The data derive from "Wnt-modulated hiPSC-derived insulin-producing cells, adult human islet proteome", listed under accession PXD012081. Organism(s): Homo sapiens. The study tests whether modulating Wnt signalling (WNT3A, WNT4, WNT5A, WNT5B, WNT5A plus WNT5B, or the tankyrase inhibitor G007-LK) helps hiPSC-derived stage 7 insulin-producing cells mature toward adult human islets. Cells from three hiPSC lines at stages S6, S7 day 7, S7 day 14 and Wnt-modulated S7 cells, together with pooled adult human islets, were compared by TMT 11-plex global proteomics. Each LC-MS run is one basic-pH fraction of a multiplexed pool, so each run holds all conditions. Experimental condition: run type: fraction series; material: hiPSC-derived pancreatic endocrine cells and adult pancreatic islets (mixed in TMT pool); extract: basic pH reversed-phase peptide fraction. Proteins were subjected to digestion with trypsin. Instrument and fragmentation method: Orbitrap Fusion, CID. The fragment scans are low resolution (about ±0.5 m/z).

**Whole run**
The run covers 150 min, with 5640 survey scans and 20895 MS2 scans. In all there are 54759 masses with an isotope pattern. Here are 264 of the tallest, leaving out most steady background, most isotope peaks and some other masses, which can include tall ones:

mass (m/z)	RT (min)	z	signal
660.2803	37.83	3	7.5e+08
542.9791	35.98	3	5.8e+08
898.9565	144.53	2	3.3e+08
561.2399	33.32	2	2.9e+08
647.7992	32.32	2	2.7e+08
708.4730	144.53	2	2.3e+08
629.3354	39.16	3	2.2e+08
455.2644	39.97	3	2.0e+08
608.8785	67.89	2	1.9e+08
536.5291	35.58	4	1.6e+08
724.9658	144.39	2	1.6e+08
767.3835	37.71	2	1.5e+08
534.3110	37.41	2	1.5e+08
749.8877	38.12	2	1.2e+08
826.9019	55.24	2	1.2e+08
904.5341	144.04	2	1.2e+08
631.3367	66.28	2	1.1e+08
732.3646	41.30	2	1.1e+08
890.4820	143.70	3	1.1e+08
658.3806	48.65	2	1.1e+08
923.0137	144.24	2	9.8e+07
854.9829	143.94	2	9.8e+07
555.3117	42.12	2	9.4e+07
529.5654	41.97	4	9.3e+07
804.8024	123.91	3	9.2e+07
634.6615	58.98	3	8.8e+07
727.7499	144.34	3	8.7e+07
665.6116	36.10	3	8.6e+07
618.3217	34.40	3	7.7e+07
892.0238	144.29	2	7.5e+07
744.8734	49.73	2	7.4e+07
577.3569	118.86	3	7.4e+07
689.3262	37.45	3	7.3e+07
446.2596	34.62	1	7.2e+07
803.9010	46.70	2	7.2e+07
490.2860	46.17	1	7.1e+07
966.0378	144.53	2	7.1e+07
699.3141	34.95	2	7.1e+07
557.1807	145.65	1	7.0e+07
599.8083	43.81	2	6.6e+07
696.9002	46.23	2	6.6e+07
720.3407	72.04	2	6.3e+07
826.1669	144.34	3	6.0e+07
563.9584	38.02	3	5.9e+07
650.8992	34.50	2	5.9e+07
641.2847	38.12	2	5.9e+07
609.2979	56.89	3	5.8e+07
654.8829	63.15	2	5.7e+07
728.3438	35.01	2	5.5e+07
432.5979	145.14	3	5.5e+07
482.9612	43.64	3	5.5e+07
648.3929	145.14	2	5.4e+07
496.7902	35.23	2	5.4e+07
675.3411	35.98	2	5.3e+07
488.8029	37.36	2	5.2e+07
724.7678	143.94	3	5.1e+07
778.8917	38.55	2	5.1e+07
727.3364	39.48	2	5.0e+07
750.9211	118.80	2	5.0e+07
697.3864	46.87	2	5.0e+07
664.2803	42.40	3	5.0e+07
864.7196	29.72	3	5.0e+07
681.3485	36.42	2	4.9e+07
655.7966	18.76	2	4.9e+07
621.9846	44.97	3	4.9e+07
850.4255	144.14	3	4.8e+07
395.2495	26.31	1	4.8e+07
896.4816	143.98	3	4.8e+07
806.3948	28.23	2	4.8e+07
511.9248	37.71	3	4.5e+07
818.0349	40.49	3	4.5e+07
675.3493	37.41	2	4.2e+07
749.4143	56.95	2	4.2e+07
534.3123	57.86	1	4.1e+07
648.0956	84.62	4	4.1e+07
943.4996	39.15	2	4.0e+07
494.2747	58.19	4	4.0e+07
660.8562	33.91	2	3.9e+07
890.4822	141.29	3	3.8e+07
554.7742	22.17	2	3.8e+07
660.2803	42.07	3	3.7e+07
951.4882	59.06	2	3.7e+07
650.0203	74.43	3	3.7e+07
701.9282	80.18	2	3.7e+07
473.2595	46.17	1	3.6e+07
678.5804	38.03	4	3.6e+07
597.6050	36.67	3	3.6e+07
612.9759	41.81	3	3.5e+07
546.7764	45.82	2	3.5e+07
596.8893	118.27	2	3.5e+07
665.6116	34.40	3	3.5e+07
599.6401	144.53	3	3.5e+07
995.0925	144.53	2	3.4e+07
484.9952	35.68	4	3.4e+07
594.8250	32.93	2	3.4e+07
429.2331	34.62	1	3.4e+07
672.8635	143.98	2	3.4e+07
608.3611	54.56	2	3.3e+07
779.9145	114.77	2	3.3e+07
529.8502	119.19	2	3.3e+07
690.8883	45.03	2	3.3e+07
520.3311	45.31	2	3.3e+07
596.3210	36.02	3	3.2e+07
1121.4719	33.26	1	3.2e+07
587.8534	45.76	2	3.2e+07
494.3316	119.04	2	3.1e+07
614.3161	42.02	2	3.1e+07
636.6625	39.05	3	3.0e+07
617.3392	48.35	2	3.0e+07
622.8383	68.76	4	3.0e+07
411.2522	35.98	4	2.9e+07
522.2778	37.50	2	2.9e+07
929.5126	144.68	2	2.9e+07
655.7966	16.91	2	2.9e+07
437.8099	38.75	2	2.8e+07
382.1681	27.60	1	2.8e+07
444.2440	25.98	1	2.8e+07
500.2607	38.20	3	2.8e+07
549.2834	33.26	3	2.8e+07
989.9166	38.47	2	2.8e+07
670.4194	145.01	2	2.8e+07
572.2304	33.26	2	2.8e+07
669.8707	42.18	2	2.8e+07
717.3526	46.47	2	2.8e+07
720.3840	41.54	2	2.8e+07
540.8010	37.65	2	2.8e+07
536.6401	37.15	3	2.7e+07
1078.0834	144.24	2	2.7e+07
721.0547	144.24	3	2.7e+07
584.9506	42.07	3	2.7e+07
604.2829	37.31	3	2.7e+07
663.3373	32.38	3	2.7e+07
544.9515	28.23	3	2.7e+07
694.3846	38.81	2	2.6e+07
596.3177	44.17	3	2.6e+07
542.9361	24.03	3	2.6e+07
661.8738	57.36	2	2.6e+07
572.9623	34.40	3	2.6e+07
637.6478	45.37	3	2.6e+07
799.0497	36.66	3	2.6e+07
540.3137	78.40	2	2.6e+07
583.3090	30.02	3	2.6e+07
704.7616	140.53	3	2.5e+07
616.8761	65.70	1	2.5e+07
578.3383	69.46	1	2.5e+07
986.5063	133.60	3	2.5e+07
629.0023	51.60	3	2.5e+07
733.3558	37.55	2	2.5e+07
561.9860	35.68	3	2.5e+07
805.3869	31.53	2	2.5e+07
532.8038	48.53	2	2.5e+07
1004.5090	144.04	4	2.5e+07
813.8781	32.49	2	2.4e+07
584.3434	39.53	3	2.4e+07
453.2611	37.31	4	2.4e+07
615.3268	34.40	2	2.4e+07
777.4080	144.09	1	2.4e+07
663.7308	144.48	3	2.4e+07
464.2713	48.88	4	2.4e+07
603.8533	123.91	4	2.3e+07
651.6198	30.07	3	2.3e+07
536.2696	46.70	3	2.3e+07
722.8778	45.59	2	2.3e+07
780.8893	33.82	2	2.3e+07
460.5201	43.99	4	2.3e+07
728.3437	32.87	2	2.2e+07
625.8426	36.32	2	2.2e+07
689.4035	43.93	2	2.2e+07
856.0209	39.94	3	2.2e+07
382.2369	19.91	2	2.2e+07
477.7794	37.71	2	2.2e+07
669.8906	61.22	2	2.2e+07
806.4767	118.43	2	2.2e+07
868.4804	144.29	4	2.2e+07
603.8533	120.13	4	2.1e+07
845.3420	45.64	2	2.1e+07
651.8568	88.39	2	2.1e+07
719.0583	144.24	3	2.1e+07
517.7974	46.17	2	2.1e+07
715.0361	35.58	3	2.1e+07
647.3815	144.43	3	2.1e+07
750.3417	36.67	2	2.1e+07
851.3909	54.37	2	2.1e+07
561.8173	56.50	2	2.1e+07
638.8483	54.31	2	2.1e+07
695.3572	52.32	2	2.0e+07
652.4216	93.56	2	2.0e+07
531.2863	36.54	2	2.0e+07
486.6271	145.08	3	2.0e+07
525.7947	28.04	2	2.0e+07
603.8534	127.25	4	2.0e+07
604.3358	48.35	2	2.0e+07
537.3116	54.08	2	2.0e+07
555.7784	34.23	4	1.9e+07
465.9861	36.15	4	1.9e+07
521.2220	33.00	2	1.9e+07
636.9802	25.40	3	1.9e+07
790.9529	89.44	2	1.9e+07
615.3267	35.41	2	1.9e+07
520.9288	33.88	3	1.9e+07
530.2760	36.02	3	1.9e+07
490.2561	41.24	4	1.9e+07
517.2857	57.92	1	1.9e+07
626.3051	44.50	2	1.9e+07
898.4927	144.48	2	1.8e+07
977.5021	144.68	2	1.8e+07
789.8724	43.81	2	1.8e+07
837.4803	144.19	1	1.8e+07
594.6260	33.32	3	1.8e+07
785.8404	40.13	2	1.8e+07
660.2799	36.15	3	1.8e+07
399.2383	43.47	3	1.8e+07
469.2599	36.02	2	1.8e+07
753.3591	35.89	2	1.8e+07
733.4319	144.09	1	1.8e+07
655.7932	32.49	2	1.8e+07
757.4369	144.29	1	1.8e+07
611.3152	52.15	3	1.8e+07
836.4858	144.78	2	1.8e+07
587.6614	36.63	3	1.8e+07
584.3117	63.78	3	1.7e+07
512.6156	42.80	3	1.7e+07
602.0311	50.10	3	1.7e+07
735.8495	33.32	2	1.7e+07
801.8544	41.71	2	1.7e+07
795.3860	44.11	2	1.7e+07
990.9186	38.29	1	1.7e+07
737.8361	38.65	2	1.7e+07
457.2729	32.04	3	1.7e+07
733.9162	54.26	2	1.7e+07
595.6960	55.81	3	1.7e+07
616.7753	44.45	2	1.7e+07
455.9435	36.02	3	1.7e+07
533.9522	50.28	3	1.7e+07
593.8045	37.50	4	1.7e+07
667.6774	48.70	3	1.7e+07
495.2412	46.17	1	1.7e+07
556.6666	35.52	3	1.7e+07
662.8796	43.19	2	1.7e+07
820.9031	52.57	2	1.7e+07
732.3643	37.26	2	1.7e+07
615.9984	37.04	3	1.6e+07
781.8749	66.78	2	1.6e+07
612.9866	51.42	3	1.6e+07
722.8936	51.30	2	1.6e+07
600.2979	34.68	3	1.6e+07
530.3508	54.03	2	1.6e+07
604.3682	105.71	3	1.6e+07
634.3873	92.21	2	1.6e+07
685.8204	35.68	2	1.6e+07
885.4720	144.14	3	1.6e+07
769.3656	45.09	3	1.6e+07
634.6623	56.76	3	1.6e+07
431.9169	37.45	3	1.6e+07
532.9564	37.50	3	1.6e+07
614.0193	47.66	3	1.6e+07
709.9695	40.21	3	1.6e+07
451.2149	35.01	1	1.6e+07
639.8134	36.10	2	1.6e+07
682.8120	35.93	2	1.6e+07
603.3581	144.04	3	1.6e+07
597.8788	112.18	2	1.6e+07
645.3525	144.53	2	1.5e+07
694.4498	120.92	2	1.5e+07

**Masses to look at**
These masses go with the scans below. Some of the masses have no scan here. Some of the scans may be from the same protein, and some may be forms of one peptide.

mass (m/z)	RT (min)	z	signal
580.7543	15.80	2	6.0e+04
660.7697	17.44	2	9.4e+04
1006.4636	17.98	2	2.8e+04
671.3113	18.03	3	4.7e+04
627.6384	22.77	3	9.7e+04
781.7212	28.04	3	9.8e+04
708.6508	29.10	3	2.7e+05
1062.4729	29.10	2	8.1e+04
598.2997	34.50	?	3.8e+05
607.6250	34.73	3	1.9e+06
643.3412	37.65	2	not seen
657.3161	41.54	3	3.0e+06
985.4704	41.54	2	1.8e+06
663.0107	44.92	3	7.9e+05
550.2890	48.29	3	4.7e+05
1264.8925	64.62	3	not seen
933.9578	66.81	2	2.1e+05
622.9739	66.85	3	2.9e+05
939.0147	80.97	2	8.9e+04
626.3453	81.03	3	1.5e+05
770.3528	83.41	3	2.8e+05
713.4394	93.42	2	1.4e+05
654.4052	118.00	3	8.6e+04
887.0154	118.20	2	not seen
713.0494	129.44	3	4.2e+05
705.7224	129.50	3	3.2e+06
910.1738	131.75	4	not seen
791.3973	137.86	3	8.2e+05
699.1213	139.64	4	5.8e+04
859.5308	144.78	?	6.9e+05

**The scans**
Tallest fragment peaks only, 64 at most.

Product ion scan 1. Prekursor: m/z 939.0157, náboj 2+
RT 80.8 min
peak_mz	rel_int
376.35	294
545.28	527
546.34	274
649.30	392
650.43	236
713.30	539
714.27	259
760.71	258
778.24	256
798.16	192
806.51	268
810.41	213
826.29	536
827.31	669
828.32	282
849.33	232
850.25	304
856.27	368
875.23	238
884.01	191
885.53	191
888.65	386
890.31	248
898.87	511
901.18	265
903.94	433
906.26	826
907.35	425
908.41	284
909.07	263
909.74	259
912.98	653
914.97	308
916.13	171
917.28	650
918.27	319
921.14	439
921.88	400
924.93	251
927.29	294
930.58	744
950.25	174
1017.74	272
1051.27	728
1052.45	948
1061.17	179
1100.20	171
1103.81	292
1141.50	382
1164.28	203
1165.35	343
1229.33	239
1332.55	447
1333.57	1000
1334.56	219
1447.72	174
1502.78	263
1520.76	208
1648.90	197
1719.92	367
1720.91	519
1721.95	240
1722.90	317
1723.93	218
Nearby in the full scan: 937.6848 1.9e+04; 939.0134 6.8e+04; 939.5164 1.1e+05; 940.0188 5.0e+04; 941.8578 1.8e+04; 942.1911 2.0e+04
Possible identities:
#1 (+229.16)-SNNPAITTAEC(+57.02)LK(+229.16) [near certain, 99%]
Peaks accounted for:
y1 376.35
y3 649.30
y4 778.24
y5 849.33
y6 950.25
y7 1051.27
y10 1332.55
b3 545.28
b5 713.30
b6 826.29
b7 927.29
b5 M+1 714.27

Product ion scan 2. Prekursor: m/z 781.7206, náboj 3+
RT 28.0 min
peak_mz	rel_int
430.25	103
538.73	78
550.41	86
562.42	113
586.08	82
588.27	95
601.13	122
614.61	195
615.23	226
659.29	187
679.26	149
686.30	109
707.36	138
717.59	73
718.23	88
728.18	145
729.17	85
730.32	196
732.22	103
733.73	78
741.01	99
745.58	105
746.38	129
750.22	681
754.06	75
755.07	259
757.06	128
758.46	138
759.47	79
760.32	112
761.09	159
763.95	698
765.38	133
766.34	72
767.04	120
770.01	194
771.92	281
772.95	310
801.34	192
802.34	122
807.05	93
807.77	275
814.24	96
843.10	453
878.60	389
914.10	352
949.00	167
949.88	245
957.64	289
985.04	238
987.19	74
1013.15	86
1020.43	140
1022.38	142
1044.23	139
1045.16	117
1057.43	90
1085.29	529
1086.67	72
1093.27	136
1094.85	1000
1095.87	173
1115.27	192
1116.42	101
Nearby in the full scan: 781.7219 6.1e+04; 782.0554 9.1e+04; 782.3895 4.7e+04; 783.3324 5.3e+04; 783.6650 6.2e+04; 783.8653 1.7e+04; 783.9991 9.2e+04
Possible identities:
#1 (+229.16)-AEQQQREEAGGEAAAAAAAER [near certain, 99%]
Peaks accounted for:
y6 588.27
y7 659.29
y8 730.32
y9 801.34
y11 987.19
y16 2+ 765.38
y19 2+ 957.64
b2 430.25
b4 686.30
b5 814.24
b7 2+ 550.41
b11 2+ 707.36
b12 2+ 771.92
b14 2+ 843.10
b15 2+ 878.60
b16 2+ 914.10
b18 2+ 985.04
b19 2+ 1020.43
b20 2+ 1085.29
y9 M+1 802.34

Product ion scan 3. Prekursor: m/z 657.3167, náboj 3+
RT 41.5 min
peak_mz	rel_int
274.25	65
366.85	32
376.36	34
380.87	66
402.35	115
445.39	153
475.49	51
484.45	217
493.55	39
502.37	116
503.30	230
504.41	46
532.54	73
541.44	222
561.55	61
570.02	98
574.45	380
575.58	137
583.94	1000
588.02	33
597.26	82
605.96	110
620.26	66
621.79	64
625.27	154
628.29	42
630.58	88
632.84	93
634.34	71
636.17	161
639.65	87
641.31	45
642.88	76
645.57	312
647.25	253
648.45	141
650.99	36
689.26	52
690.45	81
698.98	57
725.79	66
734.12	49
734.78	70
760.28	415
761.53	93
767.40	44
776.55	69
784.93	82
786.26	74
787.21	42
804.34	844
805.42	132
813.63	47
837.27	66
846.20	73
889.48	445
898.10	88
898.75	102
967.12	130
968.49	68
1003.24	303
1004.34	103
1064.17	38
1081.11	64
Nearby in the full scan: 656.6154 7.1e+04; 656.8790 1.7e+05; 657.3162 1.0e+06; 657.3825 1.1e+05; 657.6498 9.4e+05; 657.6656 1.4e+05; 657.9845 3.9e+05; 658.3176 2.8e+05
Possible identities:
#1 (+229.16)-TGSGDIENYN(+0.98)DATQVR [very likely, 90%]
Peaks accounted for:
y2 274.25
y3 402.35
y4 503.30
y5 574.45
y6 689.26
y7 804.34
y8 2+ 484.45
y9 2+ 541.44
y10 2+ 605.96
b5 647.25
b6 760.28
b7 889.48
b7 2+ 445.39
b8 1003.24
b8 2+ 502.37
b9 2+ 583.94
b10 2+ 641.31
b11 2+ 698.98
b13 2+ 784.93
b15 2+ 898.75
y7-H2O 786.26
y4 M+1 504.41
y5 M+1 575.58
b5 M+1 648.45
y7-H2O M+1 787.21
y7 M+1 805.42
b8 M+1 1004.34

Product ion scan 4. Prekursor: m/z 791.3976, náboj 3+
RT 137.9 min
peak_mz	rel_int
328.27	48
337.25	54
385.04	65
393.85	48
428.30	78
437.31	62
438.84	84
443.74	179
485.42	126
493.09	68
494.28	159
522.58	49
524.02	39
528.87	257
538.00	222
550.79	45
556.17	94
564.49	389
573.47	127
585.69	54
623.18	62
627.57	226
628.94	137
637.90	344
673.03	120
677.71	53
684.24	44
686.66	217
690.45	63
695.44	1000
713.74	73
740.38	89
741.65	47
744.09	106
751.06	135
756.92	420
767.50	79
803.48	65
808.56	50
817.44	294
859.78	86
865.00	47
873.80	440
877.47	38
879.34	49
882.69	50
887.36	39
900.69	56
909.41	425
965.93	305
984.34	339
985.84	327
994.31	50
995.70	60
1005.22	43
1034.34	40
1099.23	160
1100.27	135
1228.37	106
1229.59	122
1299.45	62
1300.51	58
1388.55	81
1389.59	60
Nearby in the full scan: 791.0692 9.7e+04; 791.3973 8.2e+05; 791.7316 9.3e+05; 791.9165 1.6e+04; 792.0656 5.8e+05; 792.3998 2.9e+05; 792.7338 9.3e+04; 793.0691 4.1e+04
Possible identities:
#1 (+229.16)-AHFSISNSAEDPFIAIHAES [near certain, 99%]
Peaks accounted for:
y5 556.17
y7 740.38
y8 887.36
y9 984.34
y10 1099.23
y11 1228.37
y12 1299.45
y14 2+ 751.06
b11 1388.55
b14 2+ 873.80
b15 2+ 909.41
b16 2+ 965.93
y5-H2O 538.00
y10 M+1 1100.27
y12 M+1 1300.51
b11 M+1 1389.59

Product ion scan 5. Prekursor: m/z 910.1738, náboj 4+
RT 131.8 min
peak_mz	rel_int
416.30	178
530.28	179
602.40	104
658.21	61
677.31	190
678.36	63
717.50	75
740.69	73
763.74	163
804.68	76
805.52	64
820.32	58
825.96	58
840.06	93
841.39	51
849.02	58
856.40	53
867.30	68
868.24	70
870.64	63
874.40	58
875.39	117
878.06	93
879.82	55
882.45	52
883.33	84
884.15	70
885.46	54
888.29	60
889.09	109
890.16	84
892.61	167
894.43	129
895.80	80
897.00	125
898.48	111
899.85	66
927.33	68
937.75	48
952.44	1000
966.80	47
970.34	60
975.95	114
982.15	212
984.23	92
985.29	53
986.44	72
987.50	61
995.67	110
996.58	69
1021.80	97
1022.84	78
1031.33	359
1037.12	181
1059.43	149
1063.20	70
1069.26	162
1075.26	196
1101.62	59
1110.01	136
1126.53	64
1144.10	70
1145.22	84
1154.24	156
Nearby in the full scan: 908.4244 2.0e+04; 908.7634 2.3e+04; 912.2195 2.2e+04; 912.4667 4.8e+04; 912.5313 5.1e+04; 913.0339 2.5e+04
Possible identities:
#1 (+229.16)-IYVDAVINHM(+15.99)C(+57.02)GNAVSAGTSSTC(+57.02)GSYFNPGSR [very likely, 90%]
Peaks accounted for:
y4 416.30
y5 530.28
y6 677.31
y8 927.33
y9 984.23
b15 2+ 952.44
b16 2+ 995.67
b17 2+ 1031.33
b18 2+ 1059.43
y10-H2O 1126.53
b19 2+ or y22-H2O 2+ 1110.01
y6 M+1 678.36
y9 M+1 985.29

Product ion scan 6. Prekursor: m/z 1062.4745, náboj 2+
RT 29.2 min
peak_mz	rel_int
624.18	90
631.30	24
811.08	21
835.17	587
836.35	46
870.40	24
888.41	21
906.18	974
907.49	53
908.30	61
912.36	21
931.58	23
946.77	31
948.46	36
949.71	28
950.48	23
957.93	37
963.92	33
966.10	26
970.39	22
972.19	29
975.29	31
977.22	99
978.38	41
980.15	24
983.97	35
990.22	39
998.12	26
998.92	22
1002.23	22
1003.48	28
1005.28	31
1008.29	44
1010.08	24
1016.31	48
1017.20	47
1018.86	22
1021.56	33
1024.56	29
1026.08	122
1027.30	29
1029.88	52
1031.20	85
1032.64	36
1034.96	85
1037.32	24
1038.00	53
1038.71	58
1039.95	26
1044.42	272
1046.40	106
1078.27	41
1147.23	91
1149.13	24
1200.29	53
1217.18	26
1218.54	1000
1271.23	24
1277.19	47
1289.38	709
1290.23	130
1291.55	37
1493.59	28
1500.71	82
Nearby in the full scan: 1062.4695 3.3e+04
Possible identities:
#1 (+229.16)-DSGAASEQATAAPNPC(+57.02)SSSS [very likely, 90%]
Peaks accounted for:
y6 624.18
y8 835.17
y9 906.18
y10 977.22
y11 1078.27
y15 1493.59
b5 631.30
b8 975.29
b9 1046.40
b10 1147.23
b11 1218.54
b12 1289.38
b14 1500.71
y8 M+1 836.35
y10 M+1 978.38
b12 M+1 1290.23

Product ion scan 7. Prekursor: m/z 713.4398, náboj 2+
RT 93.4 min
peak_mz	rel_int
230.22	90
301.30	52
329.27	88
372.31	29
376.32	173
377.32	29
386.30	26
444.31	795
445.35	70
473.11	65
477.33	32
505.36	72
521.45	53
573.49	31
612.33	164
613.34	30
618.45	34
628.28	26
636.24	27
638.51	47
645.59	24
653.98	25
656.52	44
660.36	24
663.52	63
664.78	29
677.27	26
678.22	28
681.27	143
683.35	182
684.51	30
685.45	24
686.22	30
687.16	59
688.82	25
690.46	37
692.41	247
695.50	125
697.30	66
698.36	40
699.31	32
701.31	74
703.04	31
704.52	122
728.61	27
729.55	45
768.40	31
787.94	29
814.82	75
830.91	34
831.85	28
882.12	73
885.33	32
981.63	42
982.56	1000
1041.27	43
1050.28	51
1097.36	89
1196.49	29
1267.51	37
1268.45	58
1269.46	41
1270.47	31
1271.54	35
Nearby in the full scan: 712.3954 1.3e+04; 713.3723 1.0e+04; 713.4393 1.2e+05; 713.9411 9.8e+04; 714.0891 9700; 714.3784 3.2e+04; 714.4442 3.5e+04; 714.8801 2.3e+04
Possible identities:
#1 (+229.16)-VDPAVPLEK(+229.16) [near certain, 98%]
Peaks accounted for:
y1 376.32
y2 505.36
y3 618.45
y7 982.56
y8 1097.36
b1 329.27
b2 444.31
b4 612.33
a1 301.30
a5 683.35
p-H2O 2+ 704.52
y1 M+1 377.32
b2 M+1 445.35
b4 M+1 613.34

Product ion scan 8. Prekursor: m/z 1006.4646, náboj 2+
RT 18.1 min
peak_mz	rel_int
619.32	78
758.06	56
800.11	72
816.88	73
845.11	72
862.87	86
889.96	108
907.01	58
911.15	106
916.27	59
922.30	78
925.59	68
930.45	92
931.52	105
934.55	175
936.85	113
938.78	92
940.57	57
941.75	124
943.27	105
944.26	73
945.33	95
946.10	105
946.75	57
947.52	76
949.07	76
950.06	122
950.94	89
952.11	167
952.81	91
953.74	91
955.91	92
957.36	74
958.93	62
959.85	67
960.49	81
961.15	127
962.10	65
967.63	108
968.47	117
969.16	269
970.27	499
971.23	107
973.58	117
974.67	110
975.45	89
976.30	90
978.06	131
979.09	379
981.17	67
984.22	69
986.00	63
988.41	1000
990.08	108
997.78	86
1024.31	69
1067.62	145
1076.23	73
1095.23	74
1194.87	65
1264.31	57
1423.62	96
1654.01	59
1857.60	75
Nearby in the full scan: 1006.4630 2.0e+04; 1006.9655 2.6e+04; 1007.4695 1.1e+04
Possible identities:
#1 (+229.16)-ETENNQMTSESGATAGR [very likely, 90%]
Peaks accounted for:
y7 619.32
y11 1067.62
y14 1423.62
b6 945.33
p-H2O 2+ 997.78

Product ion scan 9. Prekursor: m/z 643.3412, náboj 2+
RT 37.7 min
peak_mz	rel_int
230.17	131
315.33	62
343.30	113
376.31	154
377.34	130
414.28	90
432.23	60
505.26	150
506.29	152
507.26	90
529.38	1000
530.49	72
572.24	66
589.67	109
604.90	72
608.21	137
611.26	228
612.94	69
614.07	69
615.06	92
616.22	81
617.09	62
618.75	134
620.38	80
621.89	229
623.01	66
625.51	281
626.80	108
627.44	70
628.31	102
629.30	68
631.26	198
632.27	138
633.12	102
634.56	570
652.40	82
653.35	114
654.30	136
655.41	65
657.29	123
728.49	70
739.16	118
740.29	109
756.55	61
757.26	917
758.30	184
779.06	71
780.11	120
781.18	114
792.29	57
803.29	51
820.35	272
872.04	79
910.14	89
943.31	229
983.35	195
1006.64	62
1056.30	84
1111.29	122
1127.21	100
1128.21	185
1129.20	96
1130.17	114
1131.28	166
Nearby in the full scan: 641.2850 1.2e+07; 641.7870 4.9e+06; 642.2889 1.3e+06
Possible identities:
#1 (+229.16)-LADQYYQR [near certain, 99%]
Peaks accounted for:
y5 757.26
y7 943.31
b1 343.30
b2 414.28
b3 529.38
b4 657.29
b5 820.35
b6 983.35
b5-NH3 803.29
a5 792.29
p-H2O 2+ 634.56
b3 M+1 530.49
y5 M+1 758.30

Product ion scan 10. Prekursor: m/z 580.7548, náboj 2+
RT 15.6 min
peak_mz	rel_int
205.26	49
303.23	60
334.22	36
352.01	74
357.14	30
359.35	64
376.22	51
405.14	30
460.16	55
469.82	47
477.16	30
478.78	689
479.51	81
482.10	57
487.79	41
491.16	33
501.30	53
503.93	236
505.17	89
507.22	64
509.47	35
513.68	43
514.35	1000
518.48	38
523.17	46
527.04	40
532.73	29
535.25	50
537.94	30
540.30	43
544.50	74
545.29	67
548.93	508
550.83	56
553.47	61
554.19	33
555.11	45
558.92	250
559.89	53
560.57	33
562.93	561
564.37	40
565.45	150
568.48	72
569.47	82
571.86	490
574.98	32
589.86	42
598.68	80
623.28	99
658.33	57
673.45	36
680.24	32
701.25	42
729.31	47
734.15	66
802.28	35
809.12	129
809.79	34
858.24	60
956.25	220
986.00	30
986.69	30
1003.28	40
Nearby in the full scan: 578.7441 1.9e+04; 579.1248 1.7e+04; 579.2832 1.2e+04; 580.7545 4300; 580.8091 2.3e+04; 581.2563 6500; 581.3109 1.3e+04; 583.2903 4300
Possible identities:
#1 (+229.16)-ETYGEM(+15.99)AD [likely, 70%]
Peaks accounted for:
y3 352.01
y6 701.25
y7 802.28
b2 460.16
b3 623.28
b4 680.24
b5 809.12
b6 956.25
p-H2O 2+ 571.86

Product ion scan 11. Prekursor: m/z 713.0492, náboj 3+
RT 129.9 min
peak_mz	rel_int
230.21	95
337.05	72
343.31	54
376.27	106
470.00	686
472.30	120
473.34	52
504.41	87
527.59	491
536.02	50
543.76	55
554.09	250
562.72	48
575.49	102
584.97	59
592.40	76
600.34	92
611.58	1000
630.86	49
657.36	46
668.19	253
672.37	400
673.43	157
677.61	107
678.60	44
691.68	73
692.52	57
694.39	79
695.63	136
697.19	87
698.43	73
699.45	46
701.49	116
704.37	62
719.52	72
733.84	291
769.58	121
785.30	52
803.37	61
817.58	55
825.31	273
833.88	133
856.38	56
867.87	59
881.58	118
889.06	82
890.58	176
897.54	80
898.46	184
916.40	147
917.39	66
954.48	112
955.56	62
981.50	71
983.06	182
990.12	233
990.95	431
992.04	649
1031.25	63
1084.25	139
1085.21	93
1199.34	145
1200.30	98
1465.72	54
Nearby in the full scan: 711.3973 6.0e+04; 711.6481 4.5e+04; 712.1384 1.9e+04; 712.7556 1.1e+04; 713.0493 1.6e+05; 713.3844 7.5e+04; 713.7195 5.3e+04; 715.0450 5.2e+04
Possible identities: not identified

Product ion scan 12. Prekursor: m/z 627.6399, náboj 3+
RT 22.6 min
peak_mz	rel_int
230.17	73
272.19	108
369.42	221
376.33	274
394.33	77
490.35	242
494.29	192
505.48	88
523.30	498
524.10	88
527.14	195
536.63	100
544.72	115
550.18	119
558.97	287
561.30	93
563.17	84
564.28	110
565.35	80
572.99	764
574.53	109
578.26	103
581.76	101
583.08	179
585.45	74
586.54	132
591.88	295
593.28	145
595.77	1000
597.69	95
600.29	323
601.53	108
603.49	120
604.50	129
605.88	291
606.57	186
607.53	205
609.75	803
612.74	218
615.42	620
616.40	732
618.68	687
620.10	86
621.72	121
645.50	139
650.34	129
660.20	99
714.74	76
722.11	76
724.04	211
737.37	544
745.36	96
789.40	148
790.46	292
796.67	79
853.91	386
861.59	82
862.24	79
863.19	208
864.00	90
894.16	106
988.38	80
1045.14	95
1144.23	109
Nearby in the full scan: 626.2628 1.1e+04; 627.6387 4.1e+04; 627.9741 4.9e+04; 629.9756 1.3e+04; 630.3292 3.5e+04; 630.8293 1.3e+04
Possible identities:
#1 (+229.16)-EEEQDQGVSC(+57.02)NK(+229.16) [very likely, 90%]
Peaks accounted for:
y1 376.33
y2 490.35
y3 650.34
y4 737.37
y4 2+ 369.42
b4 745.36
b6 988.38
b7 2+ 523.30
b8 2+ 572.99
b9 2+ 616.40
b9-H2O 2+ 607.53
p-H2O 3+ 621.72

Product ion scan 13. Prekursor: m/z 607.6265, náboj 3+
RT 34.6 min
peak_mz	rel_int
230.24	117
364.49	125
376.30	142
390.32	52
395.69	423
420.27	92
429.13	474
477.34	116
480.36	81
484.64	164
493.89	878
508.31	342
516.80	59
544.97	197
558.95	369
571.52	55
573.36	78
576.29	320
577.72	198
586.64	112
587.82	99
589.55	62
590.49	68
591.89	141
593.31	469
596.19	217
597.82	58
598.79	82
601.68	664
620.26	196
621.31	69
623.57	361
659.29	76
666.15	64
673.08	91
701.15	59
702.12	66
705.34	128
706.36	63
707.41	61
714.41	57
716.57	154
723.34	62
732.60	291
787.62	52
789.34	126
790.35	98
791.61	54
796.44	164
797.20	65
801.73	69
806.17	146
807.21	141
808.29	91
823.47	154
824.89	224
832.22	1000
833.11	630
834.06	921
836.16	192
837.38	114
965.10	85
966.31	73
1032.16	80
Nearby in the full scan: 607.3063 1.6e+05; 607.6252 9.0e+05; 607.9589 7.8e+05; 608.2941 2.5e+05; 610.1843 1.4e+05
Possible identities:
#1 (+229.16)-C(+57.02)TESEEEEVTK(+229.16) and a sodium ion in place of a proton (+21.982 Da), position not fixed by the fragments [very likely, 90%]
Peaks accounted for:
y1 376.30
y2 477.34
y3 576.29
y4 705.34
y10 2+ 716.57
b3 620.26
b5 836.16
b7 2+ 558.95
b8 2+ 623.57
b9 2+ 673.08
b10 2+ 723.34
b10-H2O 2+ 714.41
b3 M+1 621.31
y4 M+1 706.36

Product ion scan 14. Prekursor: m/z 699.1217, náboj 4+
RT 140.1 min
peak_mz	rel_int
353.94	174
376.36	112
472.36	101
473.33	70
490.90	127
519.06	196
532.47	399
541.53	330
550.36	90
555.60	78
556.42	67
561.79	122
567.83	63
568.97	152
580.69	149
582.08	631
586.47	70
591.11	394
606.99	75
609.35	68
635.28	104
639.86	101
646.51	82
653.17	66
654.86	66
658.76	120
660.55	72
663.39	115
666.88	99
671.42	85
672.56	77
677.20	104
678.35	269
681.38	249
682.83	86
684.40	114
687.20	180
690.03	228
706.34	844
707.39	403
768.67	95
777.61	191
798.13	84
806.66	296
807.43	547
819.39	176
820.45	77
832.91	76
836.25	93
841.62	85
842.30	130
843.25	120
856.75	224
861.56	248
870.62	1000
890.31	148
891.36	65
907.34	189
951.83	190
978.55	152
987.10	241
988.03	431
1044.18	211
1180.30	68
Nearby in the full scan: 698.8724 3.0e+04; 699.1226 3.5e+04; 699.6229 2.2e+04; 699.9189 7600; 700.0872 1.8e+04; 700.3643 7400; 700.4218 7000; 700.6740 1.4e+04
Possible identities: no peptide assigned

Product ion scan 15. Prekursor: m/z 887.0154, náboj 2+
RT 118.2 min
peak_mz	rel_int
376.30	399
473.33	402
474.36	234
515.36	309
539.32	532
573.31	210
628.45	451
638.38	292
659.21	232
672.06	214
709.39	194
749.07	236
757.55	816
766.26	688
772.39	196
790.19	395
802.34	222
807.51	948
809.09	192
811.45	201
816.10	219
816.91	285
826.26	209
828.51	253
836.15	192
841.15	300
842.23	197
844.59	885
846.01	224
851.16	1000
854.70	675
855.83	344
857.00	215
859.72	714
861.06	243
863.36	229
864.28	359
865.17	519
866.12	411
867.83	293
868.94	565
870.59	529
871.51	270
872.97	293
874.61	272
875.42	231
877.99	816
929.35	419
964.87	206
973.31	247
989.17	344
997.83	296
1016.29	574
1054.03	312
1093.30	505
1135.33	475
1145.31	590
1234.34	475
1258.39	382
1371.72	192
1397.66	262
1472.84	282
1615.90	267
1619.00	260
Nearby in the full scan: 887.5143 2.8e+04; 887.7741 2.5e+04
Possible identities:
#1 (+229.16)-ATLLESYQVYK(+229.16) [near certain, 99%]
Peaks accounted for:
y1 376.30
y2 539.32
y3 638.38
y4 766.26
y5 929.35
y6 1016.29
y7 1145.31
y7 2+ 573.31
y8 1258.39
y9 1371.72
y10 1472.84
b3 515.36
b4 628.45
b8 1135.33
b9 1234.34
b10 1397.66
b6-H2O 826.26
p-H2O 2+ 877.99

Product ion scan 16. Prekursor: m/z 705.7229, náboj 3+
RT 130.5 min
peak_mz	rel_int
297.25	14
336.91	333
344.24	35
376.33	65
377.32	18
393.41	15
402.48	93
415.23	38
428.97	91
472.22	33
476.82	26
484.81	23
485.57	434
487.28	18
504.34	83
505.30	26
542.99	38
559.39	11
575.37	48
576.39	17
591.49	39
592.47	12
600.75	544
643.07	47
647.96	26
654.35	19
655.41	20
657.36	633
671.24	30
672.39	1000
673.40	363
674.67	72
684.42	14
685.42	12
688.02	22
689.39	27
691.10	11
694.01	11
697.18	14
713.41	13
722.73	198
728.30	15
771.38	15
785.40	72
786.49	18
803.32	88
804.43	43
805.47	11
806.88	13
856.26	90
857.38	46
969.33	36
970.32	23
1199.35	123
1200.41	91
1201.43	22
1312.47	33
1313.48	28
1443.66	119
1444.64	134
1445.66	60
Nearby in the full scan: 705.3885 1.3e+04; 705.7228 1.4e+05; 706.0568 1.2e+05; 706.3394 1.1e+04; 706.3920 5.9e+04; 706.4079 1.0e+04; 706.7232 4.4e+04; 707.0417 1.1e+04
Possible identities:
#1 (+229.16)-LEQGQAIDDLMPAQK(+229.16) [near certain, 99%]
Peaks accounted for:
y1 376.33
y2 504.34
y3 575.37
y4 672.39
y4 2+ 336.91
y5 803.32
y5 2+ 402.48
b2 472.22
b4 657.36
b6 856.26
b6 2+ 428.97
b7 2+ 485.57
b8 2+ 542.99
b9 2+ 600.75
b11 1443.66
b11 2+ 722.73
b9-H2O 2+ 591.49
b10-H2O 2+ 647.96
y1 M+1 377.32
y2 M+1 505.30
y3 M+1 576.39
y4 M+1 673.40
y5 M+1 804.43
b6 M+1 857.38
b11 M+1 1444.64

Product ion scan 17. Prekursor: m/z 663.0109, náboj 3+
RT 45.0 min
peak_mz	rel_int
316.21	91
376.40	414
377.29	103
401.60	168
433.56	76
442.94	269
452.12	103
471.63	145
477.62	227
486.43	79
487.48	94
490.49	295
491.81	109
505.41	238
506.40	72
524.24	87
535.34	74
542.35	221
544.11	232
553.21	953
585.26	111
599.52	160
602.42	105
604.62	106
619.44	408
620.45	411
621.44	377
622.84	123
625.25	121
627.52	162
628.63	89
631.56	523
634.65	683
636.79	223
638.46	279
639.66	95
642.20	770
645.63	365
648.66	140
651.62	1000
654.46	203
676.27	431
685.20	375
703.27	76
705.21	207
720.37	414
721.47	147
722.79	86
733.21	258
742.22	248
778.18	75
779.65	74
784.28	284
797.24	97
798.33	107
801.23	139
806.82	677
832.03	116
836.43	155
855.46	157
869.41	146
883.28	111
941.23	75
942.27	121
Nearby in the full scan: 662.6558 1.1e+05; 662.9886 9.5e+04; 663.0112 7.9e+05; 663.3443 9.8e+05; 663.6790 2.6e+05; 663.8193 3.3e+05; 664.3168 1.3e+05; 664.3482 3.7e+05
Possible identities:
#1 (+229.16)-GHTLYTSDYTNEK(+229.16) [near certain, 99%]
Peaks accounted for:
y1 376.40
y2 505.41
y3 619.44
y4 720.37
b4 638.46
b8 2+ 553.21
b9 2+ 634.65
b10 2+ 685.20
b11 2+ 742.22
b12 2+ 806.82
y3-NH3 602.42
b4-H2O 620.45
b7-H2O 2+ 486.43
y1 M+1 377.29
y2 M+1 506.40
y4 M+1 721.47

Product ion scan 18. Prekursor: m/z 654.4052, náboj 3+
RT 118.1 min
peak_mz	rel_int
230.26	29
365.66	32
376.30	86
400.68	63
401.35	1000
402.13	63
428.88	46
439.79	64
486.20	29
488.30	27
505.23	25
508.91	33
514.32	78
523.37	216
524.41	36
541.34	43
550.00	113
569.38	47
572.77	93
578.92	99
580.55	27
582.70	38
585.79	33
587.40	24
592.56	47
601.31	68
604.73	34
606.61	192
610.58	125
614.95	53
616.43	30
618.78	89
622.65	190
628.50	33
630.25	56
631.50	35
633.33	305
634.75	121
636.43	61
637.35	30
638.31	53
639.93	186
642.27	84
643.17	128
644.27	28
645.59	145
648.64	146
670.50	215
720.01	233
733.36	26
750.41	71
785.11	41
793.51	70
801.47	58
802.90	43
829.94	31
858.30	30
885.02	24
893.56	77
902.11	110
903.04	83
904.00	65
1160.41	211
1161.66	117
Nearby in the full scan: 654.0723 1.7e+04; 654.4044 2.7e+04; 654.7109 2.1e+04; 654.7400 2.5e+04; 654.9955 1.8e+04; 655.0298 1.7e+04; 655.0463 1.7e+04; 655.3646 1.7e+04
Possible identities:
#1 (+229.16)-K(+229.16)VDPEALQVFK(+229.16) [near certain, 99%]
Peaks accounted for:
y1 376.30
y2 523.37
y3 622.65
y4 750.41
y9 2+ 638.31
b1 587.40
b3 801.47
b3 2+ 401.35
b5 2+ 514.32
b6 2+ 550.00
b7 2+ 606.61
b8 2+ 670.50
b9 2+ 720.01
b10 2+ 793.51
p-H2O 3+ 648.64
y2 M+1 524.41

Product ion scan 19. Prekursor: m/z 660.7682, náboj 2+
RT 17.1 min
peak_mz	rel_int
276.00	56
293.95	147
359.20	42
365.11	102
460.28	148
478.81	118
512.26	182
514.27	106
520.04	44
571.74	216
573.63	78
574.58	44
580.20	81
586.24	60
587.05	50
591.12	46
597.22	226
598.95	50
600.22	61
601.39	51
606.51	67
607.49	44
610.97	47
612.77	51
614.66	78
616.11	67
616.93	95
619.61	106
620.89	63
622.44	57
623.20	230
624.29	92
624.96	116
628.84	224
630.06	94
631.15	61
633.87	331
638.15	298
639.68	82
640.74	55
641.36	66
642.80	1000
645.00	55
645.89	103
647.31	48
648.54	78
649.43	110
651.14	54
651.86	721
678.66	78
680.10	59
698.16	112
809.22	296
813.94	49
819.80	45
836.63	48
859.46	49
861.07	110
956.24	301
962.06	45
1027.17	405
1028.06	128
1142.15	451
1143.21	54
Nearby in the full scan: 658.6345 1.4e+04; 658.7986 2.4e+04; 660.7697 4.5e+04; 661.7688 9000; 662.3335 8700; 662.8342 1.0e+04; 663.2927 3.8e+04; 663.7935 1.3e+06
Possible identities:
#1 (+229.16)-ETYGEM(+15.99)ADC(+57.02) [near certain, 99%]
Peaks accounted for:
y2 293.95
y3 365.11
y4 512.26
y6 698.16
y7 861.07
y8 962.06
b1 359.20
b2 460.28
b3 623.20
b5 809.22
b6 956.24
b7 1027.17
b8 1142.15
y2-H2O 276.00
p-H2O 2+ 651.86
b3 M+1 624.29
b7 M+1 1028.06
b8 M+1 1143.21

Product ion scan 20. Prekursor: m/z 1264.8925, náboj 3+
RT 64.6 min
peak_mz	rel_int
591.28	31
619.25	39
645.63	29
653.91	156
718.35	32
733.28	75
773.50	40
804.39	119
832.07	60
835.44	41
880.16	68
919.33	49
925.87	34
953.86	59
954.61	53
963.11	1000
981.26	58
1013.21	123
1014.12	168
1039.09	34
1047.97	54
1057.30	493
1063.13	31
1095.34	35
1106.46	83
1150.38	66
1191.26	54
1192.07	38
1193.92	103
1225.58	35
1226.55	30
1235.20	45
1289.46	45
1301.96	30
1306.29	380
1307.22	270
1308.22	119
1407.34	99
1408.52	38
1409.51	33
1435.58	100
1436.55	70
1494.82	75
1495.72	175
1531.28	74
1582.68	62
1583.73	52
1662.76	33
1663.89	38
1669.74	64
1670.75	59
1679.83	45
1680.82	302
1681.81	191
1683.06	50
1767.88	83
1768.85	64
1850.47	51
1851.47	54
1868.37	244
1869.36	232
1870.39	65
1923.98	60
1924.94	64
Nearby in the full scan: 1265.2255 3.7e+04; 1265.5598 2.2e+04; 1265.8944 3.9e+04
Possible identities:
#1 (+229.16)-SETSVAN(+0.98)GSQSESSVSTPSASFEPNNTC(+57.02)ENSQSR [very likely, 90%]
Peaks accounted for:
y5 591.28
y7 880.16
y8 981.26
y9 1095.34
y11 1306.29
y11 2+ 653.91
y12 1435.58
y12 2+ 718.35
y13 1582.68
y14 1669.74
y14 2+ 835.44
y17 2+ 963.11
y18 2+ 1013.21
y19 2+ 1057.30
y22 2+ 1193.92
b5 733.28
b6 804.39
b7 919.33
b15 1680.82
b16 1767.88
y11-NH3 1289.46
b15-H2O 1662.76
b17-H2O 2+ 925.87
y20 2+ or b21 2+ 1106.46
y11 M+1 1307.22
y12 M+1 1436.55
y13 M+1 1583.73
y14 M+1 1670.75
b15 M+1 1681.81
b16 M+1 1768.85

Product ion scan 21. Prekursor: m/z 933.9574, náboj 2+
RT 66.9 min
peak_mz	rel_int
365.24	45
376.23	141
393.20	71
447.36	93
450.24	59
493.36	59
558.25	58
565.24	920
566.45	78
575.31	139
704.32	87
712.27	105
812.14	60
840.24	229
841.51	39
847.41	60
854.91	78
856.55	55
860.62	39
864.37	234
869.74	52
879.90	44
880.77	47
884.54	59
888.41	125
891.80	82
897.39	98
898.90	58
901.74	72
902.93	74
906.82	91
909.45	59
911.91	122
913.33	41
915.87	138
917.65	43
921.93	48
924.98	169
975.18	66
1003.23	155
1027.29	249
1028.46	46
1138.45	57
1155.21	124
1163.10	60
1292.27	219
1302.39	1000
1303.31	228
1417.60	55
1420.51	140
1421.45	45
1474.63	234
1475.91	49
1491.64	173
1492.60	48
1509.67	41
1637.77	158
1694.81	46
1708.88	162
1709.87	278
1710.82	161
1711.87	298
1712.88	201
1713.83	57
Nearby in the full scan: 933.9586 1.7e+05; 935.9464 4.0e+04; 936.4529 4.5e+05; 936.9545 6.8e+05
Possible identities:
#1 (+229.16)-YGDFQYC(+57.02)EQAK(+229.16) [near certain, 99%]
Peaks accounted for:
y1 376.23
y2 447.36
y3 575.31
y4 704.32
y5 864.37
y6 1027.29
y7 1155.21
y8 1302.39
y9 1417.60
y10 1474.63
b1 393.20
b2 450.24
b3 565.24
b4 712.27
b5 840.24
b6 1003.23
b8 1292.27
b9 1420.51
b10 1491.64
y3-NH3 558.25
y5-NH3 847.41
y7-NH3 1138.45
a1 365.24
p-H2O 2+ 924.98
y6 M+1 1028.46
y8 M+1 1303.31
b9 M+1 1421.45
b10 M+1 1492.60

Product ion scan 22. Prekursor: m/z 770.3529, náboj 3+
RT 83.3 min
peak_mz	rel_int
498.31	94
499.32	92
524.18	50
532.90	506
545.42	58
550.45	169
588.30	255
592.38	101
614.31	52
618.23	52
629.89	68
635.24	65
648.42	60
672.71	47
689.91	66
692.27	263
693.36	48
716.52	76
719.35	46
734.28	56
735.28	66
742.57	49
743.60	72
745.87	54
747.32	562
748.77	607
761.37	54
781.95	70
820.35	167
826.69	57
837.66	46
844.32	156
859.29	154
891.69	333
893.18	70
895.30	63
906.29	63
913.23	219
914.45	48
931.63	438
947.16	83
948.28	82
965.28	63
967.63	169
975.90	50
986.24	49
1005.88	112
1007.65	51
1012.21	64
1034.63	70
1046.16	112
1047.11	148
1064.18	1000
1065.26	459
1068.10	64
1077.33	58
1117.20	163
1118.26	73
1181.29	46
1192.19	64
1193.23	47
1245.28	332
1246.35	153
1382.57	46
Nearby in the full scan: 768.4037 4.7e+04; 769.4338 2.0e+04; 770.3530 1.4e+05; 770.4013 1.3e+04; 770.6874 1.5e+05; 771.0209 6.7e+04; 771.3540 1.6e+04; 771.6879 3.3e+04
Possible identities:
#1 (+229.16)-VEC(+57.02)EPSWQPFQGHC(+57.02)YR [near certain, 99%]
Peaks accounted for:
y3 498.31
y4 635.24
y5 692.27
y6 820.35
y7 967.63
y8 1064.18
y8 2+ 532.90
y10 2+ 689.91
y12 2+ 781.95
b4 747.32
b5 844.32
b6 931.63
b15 2+ 1068.10
y5 M+1 693.36
y8 M+1 1065.26

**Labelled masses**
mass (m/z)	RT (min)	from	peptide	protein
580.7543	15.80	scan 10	(+229.16)-ETYGEM(+15.99)AD (uncertain)	ALB, if the peptide is right
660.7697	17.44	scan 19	(+229.16)-ETYGEM(+15.99)ADC(+57.02)	ALB
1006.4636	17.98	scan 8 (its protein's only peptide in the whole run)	(+229.16)-ETENNQMTSESGATAGR	PJA2 (rests on one peptide)
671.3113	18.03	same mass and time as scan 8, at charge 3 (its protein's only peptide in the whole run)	(+229.16)-ETENNQMTSESGATAGR	PJA2 (rests on one peptide)
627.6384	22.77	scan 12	(+229.16)-EEEQDQGVSC(+57.02)NK(+229.16)	ARID1A
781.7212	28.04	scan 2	(+229.16)-AEQQQREEAGGEAAAAAAAER	ARID1A
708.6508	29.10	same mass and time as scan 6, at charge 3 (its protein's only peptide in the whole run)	(+229.16)-DSGAASEQATAAPNPC(+57.02)SSSS	LMF2 (rests on one peptide)
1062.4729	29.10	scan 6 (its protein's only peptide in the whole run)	(+229.16)-DSGAASEQATAAPNPC(+57.02)SSSS	LMF2 (rests on one peptide)
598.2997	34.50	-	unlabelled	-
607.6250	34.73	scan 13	(+229.16)-C(+57.02)TESEEEEVTK(+229.16), carrying a sodium ion in place of a proton (+21.982 Da) at an undetermined site	USP14
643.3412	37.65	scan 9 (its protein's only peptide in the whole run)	(+229.16)-LADQYYQR	POC5 (rests on one peptide)
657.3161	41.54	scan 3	(+229.16)-TGSGDIENYN(+0.98)DATQVR	AMY2A (or a close relative)
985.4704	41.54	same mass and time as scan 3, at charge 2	(+229.16)-TGSGDIENYN(+0.98)DATQVR	AMY2A (or a close relative)
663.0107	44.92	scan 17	(+229.16)-GHTLYTSDYTNEK(+229.16)	ARHGAP12
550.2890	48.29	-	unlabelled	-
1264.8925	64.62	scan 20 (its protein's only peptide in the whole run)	(+229.16)-SETSVAN(+0.98)GSQSESSVSTPSASFEPNNTC(+57.02)ENSQSR	UBXN4 (rests on one peptide)
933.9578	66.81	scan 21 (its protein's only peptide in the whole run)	(+229.16)-YGDFQYC(+57.02)EQAK(+229.16)	UBR2 (rests on one peptide)
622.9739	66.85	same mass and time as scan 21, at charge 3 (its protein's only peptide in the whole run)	(+229.16)-YGDFQYC(+57.02)EQAK(+229.16)	UBR2 (rests on one peptide)
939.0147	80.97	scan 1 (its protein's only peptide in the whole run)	(+229.16)-SNNPAITTAEC(+57.02)LK(+229.16)	PNMA1 (rests on one peptide)
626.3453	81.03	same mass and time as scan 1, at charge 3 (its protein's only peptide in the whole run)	(+229.16)-SNNPAITTAEC(+57.02)LK(+229.16)	PNMA1 (rests on one peptide)
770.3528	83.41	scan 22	(+229.16)-VEC(+57.02)EPSWQPFQGHC(+57.02)YR	MRC2
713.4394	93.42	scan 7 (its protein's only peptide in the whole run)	(+229.16)-VDPAVPLEK(+229.16)	SHB (rests on one peptide)
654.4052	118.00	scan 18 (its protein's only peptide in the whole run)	(+229.16)-K(+229.16)VDPEALQVFK(+229.16)	ASB1 (rests on one peptide)
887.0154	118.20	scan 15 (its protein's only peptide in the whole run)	(+229.16)-ATLLESYQVYK(+229.16)	ATE1 (rests on one peptide)
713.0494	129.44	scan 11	unlabelled	-
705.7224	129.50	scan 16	(+229.16)-LEQGQAIDDLMPAQK(+229.16)	CKB
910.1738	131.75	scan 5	(+229.16)-IYVDAVINHM(+15.99)C(+57.02)GNAVSAGTSSTC(+57.02)GSYFNPGSR	AMY2A (or a close relative)
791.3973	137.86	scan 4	(+229.16)-AHFSISNSAEDPFIAIHAES	AMY2A (or a close relative)
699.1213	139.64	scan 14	unlabelled	-
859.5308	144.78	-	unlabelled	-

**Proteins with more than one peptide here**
- Scans 2 and 12: 2 peptides of AT-rich interactive domain-containing protein 1A (ARID1A, O14497). These scans cover residues 27-47 and 2034-2045 of its 2285 residues.
- Scans 3, 4 and 5: 3 peptides of Pancreatic alpha-amylase (AMY2A, P04746). These scans cover residues 108-139, 158-173 and 490-509 of its 511 residues. Each could also come from a close relative.